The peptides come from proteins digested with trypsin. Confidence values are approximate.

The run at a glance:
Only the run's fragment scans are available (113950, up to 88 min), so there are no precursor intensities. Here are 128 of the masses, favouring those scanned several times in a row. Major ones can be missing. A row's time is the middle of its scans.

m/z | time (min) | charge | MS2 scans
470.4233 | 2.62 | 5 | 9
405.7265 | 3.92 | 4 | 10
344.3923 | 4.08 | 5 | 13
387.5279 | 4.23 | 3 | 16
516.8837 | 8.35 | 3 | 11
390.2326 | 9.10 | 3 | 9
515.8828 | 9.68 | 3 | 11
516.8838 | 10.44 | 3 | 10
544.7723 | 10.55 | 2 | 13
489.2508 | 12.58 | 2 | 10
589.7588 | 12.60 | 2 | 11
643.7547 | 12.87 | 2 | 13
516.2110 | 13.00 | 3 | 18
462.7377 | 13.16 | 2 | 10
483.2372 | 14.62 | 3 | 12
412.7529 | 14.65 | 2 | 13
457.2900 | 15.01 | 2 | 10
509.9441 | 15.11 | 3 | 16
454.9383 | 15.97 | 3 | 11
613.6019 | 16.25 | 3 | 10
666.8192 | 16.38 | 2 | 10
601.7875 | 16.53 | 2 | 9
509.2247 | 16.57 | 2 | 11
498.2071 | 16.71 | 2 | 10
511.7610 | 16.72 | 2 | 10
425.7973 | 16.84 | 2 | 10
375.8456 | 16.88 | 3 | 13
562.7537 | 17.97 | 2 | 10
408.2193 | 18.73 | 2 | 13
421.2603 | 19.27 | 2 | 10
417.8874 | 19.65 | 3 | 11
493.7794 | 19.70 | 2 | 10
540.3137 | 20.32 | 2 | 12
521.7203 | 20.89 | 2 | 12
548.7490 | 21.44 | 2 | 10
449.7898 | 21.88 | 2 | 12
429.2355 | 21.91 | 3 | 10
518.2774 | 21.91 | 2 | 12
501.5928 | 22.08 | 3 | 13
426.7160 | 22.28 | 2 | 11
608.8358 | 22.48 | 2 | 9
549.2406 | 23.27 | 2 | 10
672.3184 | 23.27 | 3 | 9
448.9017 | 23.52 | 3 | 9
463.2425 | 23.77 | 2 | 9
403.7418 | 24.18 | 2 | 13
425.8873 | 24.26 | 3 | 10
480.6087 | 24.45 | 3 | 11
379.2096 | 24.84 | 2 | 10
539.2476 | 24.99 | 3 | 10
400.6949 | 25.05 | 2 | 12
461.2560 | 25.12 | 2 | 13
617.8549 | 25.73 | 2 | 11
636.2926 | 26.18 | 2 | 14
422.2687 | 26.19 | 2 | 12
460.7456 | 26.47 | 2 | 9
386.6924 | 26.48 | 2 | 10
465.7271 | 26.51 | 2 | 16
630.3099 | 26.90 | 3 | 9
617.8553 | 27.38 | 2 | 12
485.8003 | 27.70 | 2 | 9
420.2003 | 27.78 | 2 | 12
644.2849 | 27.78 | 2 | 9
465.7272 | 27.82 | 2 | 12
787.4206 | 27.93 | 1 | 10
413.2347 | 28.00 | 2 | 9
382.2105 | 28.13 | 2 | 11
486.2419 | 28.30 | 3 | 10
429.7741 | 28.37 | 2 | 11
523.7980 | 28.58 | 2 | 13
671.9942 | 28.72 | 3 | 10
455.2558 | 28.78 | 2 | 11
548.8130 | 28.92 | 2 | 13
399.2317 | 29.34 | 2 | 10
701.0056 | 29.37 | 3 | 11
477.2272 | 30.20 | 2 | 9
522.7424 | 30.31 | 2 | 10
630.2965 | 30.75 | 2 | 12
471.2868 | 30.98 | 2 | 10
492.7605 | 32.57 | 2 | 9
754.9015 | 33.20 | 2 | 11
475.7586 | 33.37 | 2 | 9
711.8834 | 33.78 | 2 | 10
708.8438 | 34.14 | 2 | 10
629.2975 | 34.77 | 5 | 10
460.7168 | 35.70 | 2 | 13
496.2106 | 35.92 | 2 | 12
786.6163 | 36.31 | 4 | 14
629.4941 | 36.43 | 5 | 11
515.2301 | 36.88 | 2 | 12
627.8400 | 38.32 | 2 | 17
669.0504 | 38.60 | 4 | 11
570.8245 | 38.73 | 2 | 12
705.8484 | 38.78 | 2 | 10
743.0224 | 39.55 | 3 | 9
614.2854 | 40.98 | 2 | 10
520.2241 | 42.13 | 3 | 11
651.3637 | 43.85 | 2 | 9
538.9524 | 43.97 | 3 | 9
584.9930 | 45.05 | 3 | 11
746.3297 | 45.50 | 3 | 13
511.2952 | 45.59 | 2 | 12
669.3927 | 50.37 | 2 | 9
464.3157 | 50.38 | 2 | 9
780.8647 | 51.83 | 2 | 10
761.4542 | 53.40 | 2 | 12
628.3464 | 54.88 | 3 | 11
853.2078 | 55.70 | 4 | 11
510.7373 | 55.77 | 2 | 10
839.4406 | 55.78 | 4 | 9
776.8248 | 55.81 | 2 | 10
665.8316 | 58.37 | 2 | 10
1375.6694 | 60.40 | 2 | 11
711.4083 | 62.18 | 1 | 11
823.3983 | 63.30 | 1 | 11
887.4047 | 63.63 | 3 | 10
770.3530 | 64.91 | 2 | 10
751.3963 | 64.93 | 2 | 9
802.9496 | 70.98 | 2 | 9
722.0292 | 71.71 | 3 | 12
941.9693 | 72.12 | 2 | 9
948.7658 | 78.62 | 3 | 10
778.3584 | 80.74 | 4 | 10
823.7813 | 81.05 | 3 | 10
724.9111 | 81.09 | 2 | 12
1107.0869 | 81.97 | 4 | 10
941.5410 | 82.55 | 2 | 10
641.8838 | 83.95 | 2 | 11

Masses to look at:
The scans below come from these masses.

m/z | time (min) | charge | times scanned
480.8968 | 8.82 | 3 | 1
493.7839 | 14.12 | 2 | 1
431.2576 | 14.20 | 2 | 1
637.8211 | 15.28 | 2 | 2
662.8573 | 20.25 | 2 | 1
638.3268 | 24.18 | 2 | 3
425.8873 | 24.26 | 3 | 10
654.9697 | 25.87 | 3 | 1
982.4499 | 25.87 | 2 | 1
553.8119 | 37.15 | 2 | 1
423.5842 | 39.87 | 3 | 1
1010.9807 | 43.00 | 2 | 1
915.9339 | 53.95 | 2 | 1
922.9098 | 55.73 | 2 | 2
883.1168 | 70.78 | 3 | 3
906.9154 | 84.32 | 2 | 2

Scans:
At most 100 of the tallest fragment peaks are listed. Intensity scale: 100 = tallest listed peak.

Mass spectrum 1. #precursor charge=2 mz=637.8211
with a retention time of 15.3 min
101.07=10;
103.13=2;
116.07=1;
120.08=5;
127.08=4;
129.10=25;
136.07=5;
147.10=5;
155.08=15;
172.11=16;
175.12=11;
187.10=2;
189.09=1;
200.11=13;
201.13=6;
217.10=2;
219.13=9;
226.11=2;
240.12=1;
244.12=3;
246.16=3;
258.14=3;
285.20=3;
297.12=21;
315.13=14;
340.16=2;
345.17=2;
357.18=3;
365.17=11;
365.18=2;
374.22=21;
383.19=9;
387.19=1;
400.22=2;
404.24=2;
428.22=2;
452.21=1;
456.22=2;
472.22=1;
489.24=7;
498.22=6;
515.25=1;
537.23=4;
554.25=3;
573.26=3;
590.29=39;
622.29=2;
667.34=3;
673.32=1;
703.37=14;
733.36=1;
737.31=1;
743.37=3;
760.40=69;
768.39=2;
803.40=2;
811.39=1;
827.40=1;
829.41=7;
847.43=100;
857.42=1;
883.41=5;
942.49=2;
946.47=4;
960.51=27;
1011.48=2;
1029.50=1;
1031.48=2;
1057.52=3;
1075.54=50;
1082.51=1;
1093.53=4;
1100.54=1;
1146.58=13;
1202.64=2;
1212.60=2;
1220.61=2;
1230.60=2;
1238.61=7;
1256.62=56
Identified fragments: y(8) 847.43, y(7) 760.40, y(10) 1075.54, y(5) 590.29, y(9) 960.51, b(3)-H2O 297.12, y(3) 374.22, a(2) 172.11, y(6) 703.37, b(3) 315.13, y(11) 1146.58, b(2) 200.11, y(1) 175.12, a(1) 101.07, y(8)-H2O 829.41, y(4) 489.24, b(5)-NH3 498.22, b(9)-H2O 883.41, b(6)-H2O 554.25, y(5)-NH3 573.26, b(7)-H2O 667.34, y(2) 246.16, y(7)-NH3 743.37, b(4) 428.22, y(9)-H2O 942.49, a(4) 400.22, b(10)-H2O 1011.48, b(8)-H2O 768.39, b(11)-H2O 1082.51, b(5) 515.25, int(ADLS) 387.19, y(4)-NH3 472.22
Candidate sequences:
- QADLSGITDQAR: 99%

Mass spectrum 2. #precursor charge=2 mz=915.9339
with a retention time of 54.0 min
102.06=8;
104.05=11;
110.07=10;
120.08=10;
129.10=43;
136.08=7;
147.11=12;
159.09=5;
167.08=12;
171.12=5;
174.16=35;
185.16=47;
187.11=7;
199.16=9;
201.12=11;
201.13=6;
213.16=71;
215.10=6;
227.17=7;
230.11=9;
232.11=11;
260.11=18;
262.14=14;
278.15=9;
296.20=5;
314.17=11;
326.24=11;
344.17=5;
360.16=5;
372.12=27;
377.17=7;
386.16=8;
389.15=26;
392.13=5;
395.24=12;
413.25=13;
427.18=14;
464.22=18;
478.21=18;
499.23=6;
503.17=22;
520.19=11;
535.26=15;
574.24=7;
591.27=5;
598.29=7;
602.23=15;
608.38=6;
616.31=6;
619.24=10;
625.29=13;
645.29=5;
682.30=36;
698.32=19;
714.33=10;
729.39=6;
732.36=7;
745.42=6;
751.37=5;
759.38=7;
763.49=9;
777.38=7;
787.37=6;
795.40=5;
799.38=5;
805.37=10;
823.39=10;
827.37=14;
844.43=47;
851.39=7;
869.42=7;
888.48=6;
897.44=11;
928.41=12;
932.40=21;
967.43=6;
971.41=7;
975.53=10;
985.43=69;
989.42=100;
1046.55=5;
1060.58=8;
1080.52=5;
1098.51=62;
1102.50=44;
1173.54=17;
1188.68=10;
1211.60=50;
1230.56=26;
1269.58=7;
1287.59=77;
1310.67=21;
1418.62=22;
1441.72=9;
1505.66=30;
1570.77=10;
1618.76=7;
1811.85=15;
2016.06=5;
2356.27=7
Identified fragments: y(9) 985.43, y(10) 1098.51, y(11) 1211.60, b(3)-NH3 372.12, b(3) 389.15, b(4)-NH3 503.17, y(12) 1310.67, y(6) 698.32, y(4) 464.22, b(5)-NH3 602.23, y(5) 535.26, y(7) 827.37, y(8) 928.41, y(1) 147.11, int(VIL) 326.24, b(4) 520.19, M immonium 104.05, a(2) 232.11, y(14) 1570.77, b(6)-H2O 714.33, y(2) 278.15, y(13) 1441.72, E immonium 102.06, Y immonium 136.08, y(15)^2 851.39, b(6) 732.36, y(9)-H2O 967.43, int(EMV) 360.16, int(MEM) 392.13, y(10)-H2O 1080.52
Candidate sequences:
- QMEMVILGTEYAGEMK as its M+1 isotope: 99%

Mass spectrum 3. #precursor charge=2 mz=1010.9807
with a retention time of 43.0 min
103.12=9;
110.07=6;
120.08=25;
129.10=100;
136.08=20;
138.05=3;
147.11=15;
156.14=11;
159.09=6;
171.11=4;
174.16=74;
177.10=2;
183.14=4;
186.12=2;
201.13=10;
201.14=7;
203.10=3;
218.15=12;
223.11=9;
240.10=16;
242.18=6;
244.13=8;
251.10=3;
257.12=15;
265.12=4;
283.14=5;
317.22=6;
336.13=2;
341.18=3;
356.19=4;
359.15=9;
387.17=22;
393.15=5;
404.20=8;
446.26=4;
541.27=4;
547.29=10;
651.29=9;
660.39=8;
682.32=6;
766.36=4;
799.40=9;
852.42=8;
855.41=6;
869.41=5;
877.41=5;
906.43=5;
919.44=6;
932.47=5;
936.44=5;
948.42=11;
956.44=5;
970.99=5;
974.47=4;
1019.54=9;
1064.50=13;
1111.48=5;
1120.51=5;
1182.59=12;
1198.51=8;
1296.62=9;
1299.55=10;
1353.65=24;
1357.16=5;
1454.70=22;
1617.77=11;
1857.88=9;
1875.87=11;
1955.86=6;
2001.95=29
Identified fragments: y(1)-H2O 129.10, F immonium 120.08, y(12) 1353.65, y(13) 1454.70, b(3)-NH3 387.17, Y immonium 136.08, b(2)-NH3 240.10, b(2) 257.12, y(10) 1182.59, y(2) 218.15, y(16)-NH3 1875.87, y(14) 1617.77, y(9) 1019.54, y(11) 1296.62, b(5)-NH3 651.29, b(3) 404.20, y(6) 660.39, y(3) 317.22, y(4) 446.26
Candidate sequences:
- QQFYTGNYEETLTEVAK: 99%

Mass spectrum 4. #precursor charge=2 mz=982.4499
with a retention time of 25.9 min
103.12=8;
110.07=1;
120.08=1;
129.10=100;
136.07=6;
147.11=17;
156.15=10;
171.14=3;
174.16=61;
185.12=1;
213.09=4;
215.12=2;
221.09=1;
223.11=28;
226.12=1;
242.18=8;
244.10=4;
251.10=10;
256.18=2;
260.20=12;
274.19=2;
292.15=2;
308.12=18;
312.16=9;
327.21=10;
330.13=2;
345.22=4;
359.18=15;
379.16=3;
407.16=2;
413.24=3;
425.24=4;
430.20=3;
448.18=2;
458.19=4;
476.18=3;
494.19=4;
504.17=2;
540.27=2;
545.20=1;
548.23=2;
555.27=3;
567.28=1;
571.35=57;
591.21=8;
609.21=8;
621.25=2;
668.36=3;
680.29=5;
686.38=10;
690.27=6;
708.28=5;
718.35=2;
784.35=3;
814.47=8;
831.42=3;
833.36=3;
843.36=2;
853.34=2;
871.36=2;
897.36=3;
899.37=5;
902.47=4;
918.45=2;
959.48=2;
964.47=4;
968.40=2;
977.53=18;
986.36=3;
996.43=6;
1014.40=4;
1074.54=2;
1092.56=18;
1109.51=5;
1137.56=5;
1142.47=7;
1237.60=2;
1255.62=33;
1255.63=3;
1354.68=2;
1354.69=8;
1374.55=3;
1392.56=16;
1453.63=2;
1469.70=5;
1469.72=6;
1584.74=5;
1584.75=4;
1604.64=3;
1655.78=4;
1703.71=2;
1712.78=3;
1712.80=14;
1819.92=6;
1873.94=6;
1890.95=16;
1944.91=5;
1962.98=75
Identified fragments: y(1)-H2O 129.10, y(5) 571.35, y(10) 1255.62, a(2) 223.11, b(3) 308.12, y(9) 1092.56, y(8) 977.53, y(1) 147.11, b(12) 1392.56, y(15) 1712.80, y(2) 260.20, y(6) 686.38, b(2) 251.10, int(PDV) 312.16, b(6) 609.21, y(7) 814.47, b(6)-H2O 591.21, y(11) 1354.69, Y immonium 136.07, b(7)-H2O 690.27, y(12) 1469.72, y(13) 1584.74, b(7) 708.28, a(7) 680.29, y(14) 1655.78, b(5) 494.19, int(PDVI) 425.24, b(5)-H2O 476.18, y(6)-H2O 668.36, b(4) 379.16, b(12)-H2O 1374.55, b(14) 1604.64, b(15) 1703.71, int(YGAD) 407.16, y(10)-H2O 1237.60, int(DDV) 330.13, b(8)-H2O 853.34, b(8) 871.36, y(9)-H2O 1074.54, int(YG) 221.09
Candidate sequences:
- SYGADDVYDYKDPDVIK as its M+1 isotope: 99%

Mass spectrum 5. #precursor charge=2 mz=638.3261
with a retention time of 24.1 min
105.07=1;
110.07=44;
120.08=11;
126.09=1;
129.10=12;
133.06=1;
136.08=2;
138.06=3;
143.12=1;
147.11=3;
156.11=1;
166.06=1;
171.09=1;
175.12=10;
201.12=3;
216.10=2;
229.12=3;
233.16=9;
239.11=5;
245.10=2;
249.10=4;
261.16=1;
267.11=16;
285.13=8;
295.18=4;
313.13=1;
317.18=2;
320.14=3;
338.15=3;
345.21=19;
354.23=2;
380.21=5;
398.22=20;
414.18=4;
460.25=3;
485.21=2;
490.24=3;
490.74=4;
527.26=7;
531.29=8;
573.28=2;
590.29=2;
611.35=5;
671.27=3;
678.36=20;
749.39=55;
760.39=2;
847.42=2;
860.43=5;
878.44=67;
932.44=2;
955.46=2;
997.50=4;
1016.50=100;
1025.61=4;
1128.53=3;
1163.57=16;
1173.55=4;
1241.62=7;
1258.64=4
Identified fragments: y(8) 878.44, y(7) 749.39, H immonium 110.07, b(3) 398.22, y(6) 678.36, int(HE) 267.11, F immonium 120.08, y(1) 175.12, a(2) 233.16, y(5) 531.29, int(FH) 285.13, b(4) 527.26, int(HE-CO) 239.11, b(3)-H2O 380.21, y(8)-H2O 860.43, int(HE-H2O) 249.10, int(FHE) 414.18, y(4) 460.25, int(HEA) 338.15, int(HEA-H2O) 320.14, int(FHEA) 485.21, y(10)-NH3^2 573.28, b(2) 261.16
Candidate sequences:
- LFHEAFADAVR: 99%

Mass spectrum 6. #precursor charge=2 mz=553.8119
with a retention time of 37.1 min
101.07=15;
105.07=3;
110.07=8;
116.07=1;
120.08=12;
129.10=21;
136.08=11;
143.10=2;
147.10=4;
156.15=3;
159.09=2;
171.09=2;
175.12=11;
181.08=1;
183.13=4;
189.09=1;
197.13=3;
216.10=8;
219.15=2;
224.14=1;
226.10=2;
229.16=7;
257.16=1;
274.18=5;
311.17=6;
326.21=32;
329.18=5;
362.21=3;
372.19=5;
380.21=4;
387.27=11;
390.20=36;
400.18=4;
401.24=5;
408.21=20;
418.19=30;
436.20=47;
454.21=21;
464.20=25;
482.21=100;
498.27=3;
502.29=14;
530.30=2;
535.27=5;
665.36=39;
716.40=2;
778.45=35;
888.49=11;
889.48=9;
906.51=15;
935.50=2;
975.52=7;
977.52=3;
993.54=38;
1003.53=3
Identified fragments: y(5) 665.36, y(8) 993.54, y(6) 778.45, Q immonium 101.07, y(7) 906.51, y(4) 502.29, y(7)-H2O 888.49, y(3) 387.27, y(1) 175.12, Y immonium 136.08, y(7)-NH3 889.48, y(8)-H2O 975.52, b(3)-H2O 311.17, b(3) 329.18, y(2)-NH3 257.16
Candidate sequences:
- ISQLYDIVR: 90%
- LSQLYDIVR: 10%
I/L variants: identical fragment masses.

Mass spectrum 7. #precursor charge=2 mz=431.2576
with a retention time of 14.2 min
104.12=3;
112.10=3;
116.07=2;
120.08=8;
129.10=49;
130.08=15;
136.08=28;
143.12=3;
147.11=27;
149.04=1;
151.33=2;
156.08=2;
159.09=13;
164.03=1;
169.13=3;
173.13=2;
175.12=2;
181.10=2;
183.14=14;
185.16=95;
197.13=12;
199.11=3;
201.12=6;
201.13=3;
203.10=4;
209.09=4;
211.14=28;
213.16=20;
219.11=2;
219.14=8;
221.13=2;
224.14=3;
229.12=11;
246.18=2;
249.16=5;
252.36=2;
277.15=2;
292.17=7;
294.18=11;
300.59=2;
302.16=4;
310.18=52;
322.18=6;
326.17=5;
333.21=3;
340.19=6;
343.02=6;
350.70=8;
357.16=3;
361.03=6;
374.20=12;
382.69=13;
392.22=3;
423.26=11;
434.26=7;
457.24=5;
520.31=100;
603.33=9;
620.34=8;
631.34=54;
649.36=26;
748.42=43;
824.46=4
Identified fragments: y(4) 520.31, a(2) 185.16, y(5)-H2O 631.34, y(2) 310.18, y(6) 748.42, int(PL) 211.14, Y immonium 136.08, y(1) 147.11, y(5) 649.36, b(2) 213.16, int(PLY) 374.20, int(VE) 229.12, y(3) 423.26, y(2)-H2O 292.17, int(VE-CO) 201.12, int(EPL-H2O) 322.18, int(EPL) 340.19, int(VEP) 326.17, int(LY-CO) 249.16, int(LY) 277.15
Candidate sequences:
- IVEPLYK: 99%

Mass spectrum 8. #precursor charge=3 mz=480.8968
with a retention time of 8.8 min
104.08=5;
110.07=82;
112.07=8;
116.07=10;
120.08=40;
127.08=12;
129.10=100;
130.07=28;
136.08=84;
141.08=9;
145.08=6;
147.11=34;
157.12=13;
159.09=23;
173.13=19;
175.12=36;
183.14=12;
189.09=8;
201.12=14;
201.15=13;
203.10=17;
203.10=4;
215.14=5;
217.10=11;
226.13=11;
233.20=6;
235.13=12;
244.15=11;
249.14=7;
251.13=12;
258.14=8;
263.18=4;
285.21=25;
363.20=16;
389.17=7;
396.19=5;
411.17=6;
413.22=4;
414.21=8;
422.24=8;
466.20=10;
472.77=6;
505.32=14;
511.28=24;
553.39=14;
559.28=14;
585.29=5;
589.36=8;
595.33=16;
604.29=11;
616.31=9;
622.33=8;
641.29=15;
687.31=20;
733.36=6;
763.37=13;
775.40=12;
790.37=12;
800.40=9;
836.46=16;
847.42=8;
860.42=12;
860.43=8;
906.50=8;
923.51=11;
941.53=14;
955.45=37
Identified fragments: none
Candidate sequences: none found

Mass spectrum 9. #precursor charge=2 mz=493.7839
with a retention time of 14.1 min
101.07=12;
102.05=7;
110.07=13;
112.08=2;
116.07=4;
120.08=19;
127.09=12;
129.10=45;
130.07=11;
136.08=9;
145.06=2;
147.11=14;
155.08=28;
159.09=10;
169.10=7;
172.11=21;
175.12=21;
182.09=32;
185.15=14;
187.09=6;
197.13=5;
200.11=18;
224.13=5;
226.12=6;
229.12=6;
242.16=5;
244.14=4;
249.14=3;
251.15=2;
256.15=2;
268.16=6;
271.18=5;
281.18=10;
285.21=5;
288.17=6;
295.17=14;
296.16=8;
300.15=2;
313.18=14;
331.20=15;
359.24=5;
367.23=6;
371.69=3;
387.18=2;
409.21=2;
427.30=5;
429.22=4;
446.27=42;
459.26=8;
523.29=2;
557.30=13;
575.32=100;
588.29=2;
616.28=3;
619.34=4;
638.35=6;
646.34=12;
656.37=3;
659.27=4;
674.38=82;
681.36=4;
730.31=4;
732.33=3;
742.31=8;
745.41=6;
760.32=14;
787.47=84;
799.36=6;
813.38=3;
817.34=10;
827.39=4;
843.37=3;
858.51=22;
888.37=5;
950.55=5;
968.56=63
Identified fragments: y(5) 575.32, y(7) 787.47, y(6) 674.38, y(4) 446.27, b(2)-H2O 182.09, y(8) 858.51, y(1) 175.12, a(2) 172.11, b(3) 313.18, y(5)-H2O 557.30, a(1) 101.07, y(2)-NH3 271.18, y(3) 359.24, b(7)-H2O 681.36, y(6)-H2O 656.37, b(5)-H2O 523.29
Candidate sequences:
- QALVESAIR: 99%

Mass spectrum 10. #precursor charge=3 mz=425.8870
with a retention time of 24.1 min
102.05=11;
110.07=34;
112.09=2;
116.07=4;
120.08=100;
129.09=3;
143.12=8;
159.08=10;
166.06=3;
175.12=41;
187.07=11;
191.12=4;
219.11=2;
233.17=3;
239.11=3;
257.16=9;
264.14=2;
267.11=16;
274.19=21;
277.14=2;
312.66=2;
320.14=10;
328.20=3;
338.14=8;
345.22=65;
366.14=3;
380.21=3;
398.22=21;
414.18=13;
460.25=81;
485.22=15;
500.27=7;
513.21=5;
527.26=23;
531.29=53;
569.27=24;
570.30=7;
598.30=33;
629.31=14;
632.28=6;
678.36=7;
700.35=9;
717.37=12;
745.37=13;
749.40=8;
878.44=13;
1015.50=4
Same neutral mass as scan 5, in a different charge state and at about the same time. Recurring here: that scan's b(3), b(4), y(1), y(4), y(5), y(6), y(7) and y(8).
Identified fragments: F immonium 120.08, y(4) 460.25, y(3) 345.22, y(5) 531.29, y(1) 175.12, H immonium 110.07, b(5) 598.30, b(4) 527.26, b(3) 398.22, y(2) 274.19, int(HE) 267.11, int(FHEA) 485.22, y(8) 878.44, int(FHE) 414.18, b(6) 745.37, a(6) 717.37, E immonium 102.05, int(AD) 187.07, int(AD-CO) 159.08, int(HEA-H2O) 320.14, y(2)-NH3 257.16, y(7) 749.40, int(HEA) 338.14, a(5) 570.30, y(6) 678.36, y(9) 1015.50, int(AF-CO) 191.12, a(2) 233.17, y(3)-NH3 328.20, int(HE-CO) 239.11, b(3)-H2O 380.21, b(4)^2 264.14, int(AF) 219.11, R-NH3 immonium 112.09
Candidate sequences:
- LFHEAFADAVR: 99%

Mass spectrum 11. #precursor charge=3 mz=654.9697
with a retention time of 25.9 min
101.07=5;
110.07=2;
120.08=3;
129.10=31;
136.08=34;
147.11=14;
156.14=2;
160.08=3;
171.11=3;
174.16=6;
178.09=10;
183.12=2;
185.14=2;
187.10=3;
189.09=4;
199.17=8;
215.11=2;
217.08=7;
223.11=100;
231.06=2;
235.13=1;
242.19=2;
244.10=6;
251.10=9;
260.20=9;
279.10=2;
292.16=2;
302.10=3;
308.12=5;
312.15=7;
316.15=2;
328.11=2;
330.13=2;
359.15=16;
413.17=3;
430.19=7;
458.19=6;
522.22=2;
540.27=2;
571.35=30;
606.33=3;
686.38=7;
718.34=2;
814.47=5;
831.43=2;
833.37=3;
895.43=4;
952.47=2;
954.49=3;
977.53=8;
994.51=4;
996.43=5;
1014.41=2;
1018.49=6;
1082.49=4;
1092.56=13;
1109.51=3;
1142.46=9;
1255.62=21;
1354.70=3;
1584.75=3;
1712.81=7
Identified fragments: a(2) 223.11, Y immonium 136.08, y(5) 571.35, y(10) 1255.62, y(9) 1092.56, b(2) 251.10, y(2) 260.20, y(8) 977.53, y(6) 686.38, y(15) 1712.81, b(3) 308.12, y(7) 814.47, y(11) 1354.70, y(13) 1584.75, int(DD) 231.06, int(DDV) 330.13, int(DYKD) 522.22, int(DPD) 328.11, y(2)-H2O 242.19, int(YD) 279.10
Candidate sequences:
- SYGADDVYDYKDPDVIK: 99%

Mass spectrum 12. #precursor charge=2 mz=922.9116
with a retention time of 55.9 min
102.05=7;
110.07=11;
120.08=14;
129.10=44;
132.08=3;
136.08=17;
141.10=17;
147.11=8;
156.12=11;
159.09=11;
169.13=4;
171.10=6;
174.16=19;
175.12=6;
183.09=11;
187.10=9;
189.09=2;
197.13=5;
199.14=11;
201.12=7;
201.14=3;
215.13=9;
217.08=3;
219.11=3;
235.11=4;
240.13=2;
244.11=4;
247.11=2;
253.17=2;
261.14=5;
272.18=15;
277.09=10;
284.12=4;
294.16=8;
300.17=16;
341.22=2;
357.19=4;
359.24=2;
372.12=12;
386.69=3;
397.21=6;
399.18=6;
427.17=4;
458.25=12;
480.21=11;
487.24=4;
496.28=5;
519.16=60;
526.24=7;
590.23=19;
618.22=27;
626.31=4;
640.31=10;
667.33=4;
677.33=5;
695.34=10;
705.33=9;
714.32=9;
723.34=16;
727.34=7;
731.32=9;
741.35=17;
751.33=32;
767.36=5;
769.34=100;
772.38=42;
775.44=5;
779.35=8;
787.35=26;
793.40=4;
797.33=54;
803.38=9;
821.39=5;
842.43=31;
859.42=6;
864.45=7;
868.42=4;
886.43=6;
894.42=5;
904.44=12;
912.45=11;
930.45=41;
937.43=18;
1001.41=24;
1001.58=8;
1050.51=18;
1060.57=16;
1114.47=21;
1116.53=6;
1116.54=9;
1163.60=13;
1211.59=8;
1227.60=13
Identified fragments: b(4) 519.16, y(1)-H2O 129.10, b(5) 618.22, y(9) 1001.41, b(10)-NH3 1114.47, a(5) 590.23, y(10)-CH4SO 1050.51, y(9)-CH4SO 937.43, Y immonium 136.08, y(11) 1227.60, y(11)-CH4SO 1163.60, b(3) 372.12, y(4) 480.21, b(6) 731.32, y(6) 714.32, y(1) 147.11, y(7)-CH4SO 779.35, E immonium 102.05
Candidate sequences:
- [-17.0265]-QMEM[+15.9949]VILGTEYAGEM[+15.9949]K: 95%

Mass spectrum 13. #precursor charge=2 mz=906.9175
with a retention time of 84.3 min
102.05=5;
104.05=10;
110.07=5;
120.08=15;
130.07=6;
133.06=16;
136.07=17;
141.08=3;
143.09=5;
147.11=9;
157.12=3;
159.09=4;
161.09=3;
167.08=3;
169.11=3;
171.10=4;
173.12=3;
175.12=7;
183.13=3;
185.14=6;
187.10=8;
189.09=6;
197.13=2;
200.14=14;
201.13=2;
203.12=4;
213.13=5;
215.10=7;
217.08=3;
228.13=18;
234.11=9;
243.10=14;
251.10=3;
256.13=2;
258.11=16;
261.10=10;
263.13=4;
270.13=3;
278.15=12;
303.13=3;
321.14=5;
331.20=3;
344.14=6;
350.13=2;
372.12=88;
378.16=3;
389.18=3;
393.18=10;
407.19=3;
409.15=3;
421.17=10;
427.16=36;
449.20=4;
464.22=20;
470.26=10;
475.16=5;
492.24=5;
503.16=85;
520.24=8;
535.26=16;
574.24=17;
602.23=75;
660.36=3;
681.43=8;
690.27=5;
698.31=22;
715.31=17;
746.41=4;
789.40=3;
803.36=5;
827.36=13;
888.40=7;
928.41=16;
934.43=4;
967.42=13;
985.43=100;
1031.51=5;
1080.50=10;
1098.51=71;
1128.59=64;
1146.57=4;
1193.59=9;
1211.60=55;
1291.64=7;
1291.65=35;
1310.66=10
Identified fragments: y(9) 985.43, b(3) 372.12, b(4) 503.16, b(5) 602.23, y(10) 1098.51, y(11) 1211.60, y(6) 698.31, y(4) 464.22, Y immonium 136.07, a(5) 574.24, b(6) 715.31, y(5) 535.26, int(AGE) 258.11, y(8) 928.41, y(9)-H2O 967.42, y(7) 827.36, y(2) 278.15, y(12) 1310.66, int(EYAG) 421.17, M immonium 104.05, y(10)-H2O 1080.50, y(1) 147.11, y(11)-H2O 1193.59, E immonium 102.05, y(3) 407.19
Candidate sequences:
- [-17.0265]-QMEMVILGTEYAGEMK: 99%

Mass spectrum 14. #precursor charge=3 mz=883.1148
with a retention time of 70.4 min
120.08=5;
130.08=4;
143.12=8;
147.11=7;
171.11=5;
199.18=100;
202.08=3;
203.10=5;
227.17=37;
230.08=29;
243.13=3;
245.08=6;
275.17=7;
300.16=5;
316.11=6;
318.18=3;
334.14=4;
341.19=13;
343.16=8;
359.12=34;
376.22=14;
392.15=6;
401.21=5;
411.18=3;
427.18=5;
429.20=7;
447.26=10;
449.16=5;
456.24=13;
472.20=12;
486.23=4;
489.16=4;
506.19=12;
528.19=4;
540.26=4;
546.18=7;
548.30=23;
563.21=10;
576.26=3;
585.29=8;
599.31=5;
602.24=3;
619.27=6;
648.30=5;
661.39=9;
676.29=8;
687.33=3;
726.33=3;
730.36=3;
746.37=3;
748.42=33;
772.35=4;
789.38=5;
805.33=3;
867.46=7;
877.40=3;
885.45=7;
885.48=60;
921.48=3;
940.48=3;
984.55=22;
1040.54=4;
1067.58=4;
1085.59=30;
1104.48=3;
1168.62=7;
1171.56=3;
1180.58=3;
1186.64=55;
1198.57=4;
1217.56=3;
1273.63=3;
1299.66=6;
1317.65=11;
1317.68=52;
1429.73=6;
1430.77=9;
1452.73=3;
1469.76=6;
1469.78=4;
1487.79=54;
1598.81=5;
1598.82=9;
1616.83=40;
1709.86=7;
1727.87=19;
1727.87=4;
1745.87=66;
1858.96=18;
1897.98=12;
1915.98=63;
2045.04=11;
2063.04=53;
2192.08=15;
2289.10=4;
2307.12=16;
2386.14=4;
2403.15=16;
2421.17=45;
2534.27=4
Identified fragments: a(2) 199.18, y(16) 1745.87, y(18) 1915.98, y(8) 885.48, y(11) 1186.64, y(14) 1487.79, y(19) 2063.04, y(12) 1317.68, y(22) 2421.17, y(15) 1616.83, b(2) 227.17, int(NDE) 359.12, y(7) 748.42, y(10) 1085.59, y(5) 548.30, y(9) 984.55, y(16)-H2O 1727.87, y(17) 1858.96, y(22)-H2O 2403.15, y(21) 2307.12, y(20) 2192.08, y(3) 376.22, b(4) 456.24, int(INDE) 472.20, int(NDEF) 506.19, y(18)-H2O 1897.98, y(19)-H2O 2045.04, y(4) 447.26, y(13) 1430.77, y(6) 661.39, y(15)-H2O 1598.82, b(5) 585.29, int(IND) 343.16, int(GI-CO) 143.12, y(8)-H2O 867.46, y(1) 147.11, y(2) 275.17, int(GIEE) 429.20, y(12)-H2O 1299.66, int(EEG) 316.11, int(DEF) 392.15, int(DE) 245.08, int(GIE) 300.16, F immonium 120.08, int(GI) 171.11, int(TT) 203.10, b(7) 789.38, y(21)-H2O 2289.10, b(7)-NH3 772.35, y(23) 2534.27, y(14)-H2O 1469.78, y(10)-H2O 1067.58, int(EFG) 334.14, b(11) 1217.56, int(FGI) 318.18, int(IE) 243.13, y(17)-NH3^2 921.48
Candidate sequences:
- IINDEFGIEEGLMTTVHSITATQK: 99%

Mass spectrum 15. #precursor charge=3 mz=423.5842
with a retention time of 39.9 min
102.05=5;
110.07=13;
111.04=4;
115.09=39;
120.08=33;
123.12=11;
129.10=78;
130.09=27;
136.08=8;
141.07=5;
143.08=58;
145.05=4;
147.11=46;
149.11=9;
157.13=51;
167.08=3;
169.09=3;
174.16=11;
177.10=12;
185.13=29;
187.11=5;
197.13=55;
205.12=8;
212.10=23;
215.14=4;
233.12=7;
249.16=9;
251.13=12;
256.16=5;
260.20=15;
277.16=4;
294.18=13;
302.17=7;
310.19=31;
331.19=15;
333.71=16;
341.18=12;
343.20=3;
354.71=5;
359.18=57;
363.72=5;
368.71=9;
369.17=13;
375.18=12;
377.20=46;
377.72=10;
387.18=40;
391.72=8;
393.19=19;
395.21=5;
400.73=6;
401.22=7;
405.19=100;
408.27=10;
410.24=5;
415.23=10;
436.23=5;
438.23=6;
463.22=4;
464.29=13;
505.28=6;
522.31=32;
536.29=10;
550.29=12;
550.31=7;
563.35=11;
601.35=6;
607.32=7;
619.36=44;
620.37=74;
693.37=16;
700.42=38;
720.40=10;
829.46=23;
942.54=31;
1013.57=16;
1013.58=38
Identified fragments: y(1)-H2O 129.10, b(2) 143.08, y(1) 147.11, a(2) 115.09, y(9) 1013.58, y(6) 700.42, F immonium 120.08, y(8) 942.54, y(1)-NH3 130.09, y(7) 829.46, y(4) 464.29, y(2) 294.18, H immonium 110.07, y(5) 563.35, y(7)^2 415.23, b(3) 256.16, E immonium 102.05, y(2)-NH3 277.16
Candidate sequences:
- AAIALEHVGIFK: 99%

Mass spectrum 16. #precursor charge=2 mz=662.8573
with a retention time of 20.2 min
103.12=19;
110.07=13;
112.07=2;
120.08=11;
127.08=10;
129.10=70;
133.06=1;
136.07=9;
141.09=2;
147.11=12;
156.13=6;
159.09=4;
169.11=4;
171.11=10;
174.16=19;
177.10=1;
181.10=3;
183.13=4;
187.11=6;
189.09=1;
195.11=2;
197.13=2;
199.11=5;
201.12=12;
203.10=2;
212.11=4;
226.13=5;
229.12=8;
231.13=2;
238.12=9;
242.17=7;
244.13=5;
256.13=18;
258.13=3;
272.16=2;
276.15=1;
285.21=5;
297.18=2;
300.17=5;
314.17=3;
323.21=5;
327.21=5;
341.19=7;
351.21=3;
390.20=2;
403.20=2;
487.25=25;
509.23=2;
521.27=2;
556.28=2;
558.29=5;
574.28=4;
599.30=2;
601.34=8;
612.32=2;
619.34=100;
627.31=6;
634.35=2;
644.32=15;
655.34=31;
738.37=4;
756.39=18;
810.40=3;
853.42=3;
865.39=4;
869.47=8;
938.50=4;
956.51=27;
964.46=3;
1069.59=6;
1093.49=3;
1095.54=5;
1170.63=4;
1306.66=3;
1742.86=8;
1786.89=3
Identified fragments: y(1)-H2O 129.10, y(6) 655.34, y(9) 956.51, y(4) 487.25, b(3) 256.13, y(7) 756.39, b(3)-H2O 238.12, y(8) 869.47, y(10) 1069.59, y(5) 558.29, y(9)-H2O 938.50, y(7)-H2O 738.37, y(11) 1170.63, b(4)-H2O 351.21, y(12)^2 634.35, int(PAPNE) 509.23, y(3) 390.20, y(2) 276.15
Candidate sequences:
- GPTISLTPAPNEK: 99%

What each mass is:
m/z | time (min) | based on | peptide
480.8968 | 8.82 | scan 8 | not assigned
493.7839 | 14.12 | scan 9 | QALVESAIR
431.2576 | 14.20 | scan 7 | IVEPLYK
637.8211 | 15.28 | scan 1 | QADLSGITDQAR
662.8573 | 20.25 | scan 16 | GPTISLTPAPNEK
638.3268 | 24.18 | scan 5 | LFHEAFADAVR
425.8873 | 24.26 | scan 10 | LFHEAFADAVR
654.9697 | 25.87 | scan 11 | SYGADDVYDYKDPDVIK
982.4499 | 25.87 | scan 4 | SYGADDVYDYKDPDVIK as its M+1 isotope
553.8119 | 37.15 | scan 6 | ISQLYDIVR
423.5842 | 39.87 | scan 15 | AAIALEHVGIFK
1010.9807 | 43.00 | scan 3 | QQFYTGNYEETLTEVAK
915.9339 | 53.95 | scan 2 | QMEMVILGTEYAGEMK as its M+1 isotope
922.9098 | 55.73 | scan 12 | [-17.0265]-QMEM[+15.9949]VILGTEYAGEM[+15.9949]K
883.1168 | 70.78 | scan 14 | IINDEFGIEEGLMTTVHSITATQK
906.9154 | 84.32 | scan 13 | [-17.0265]-QMEMVILGTEYAGEMK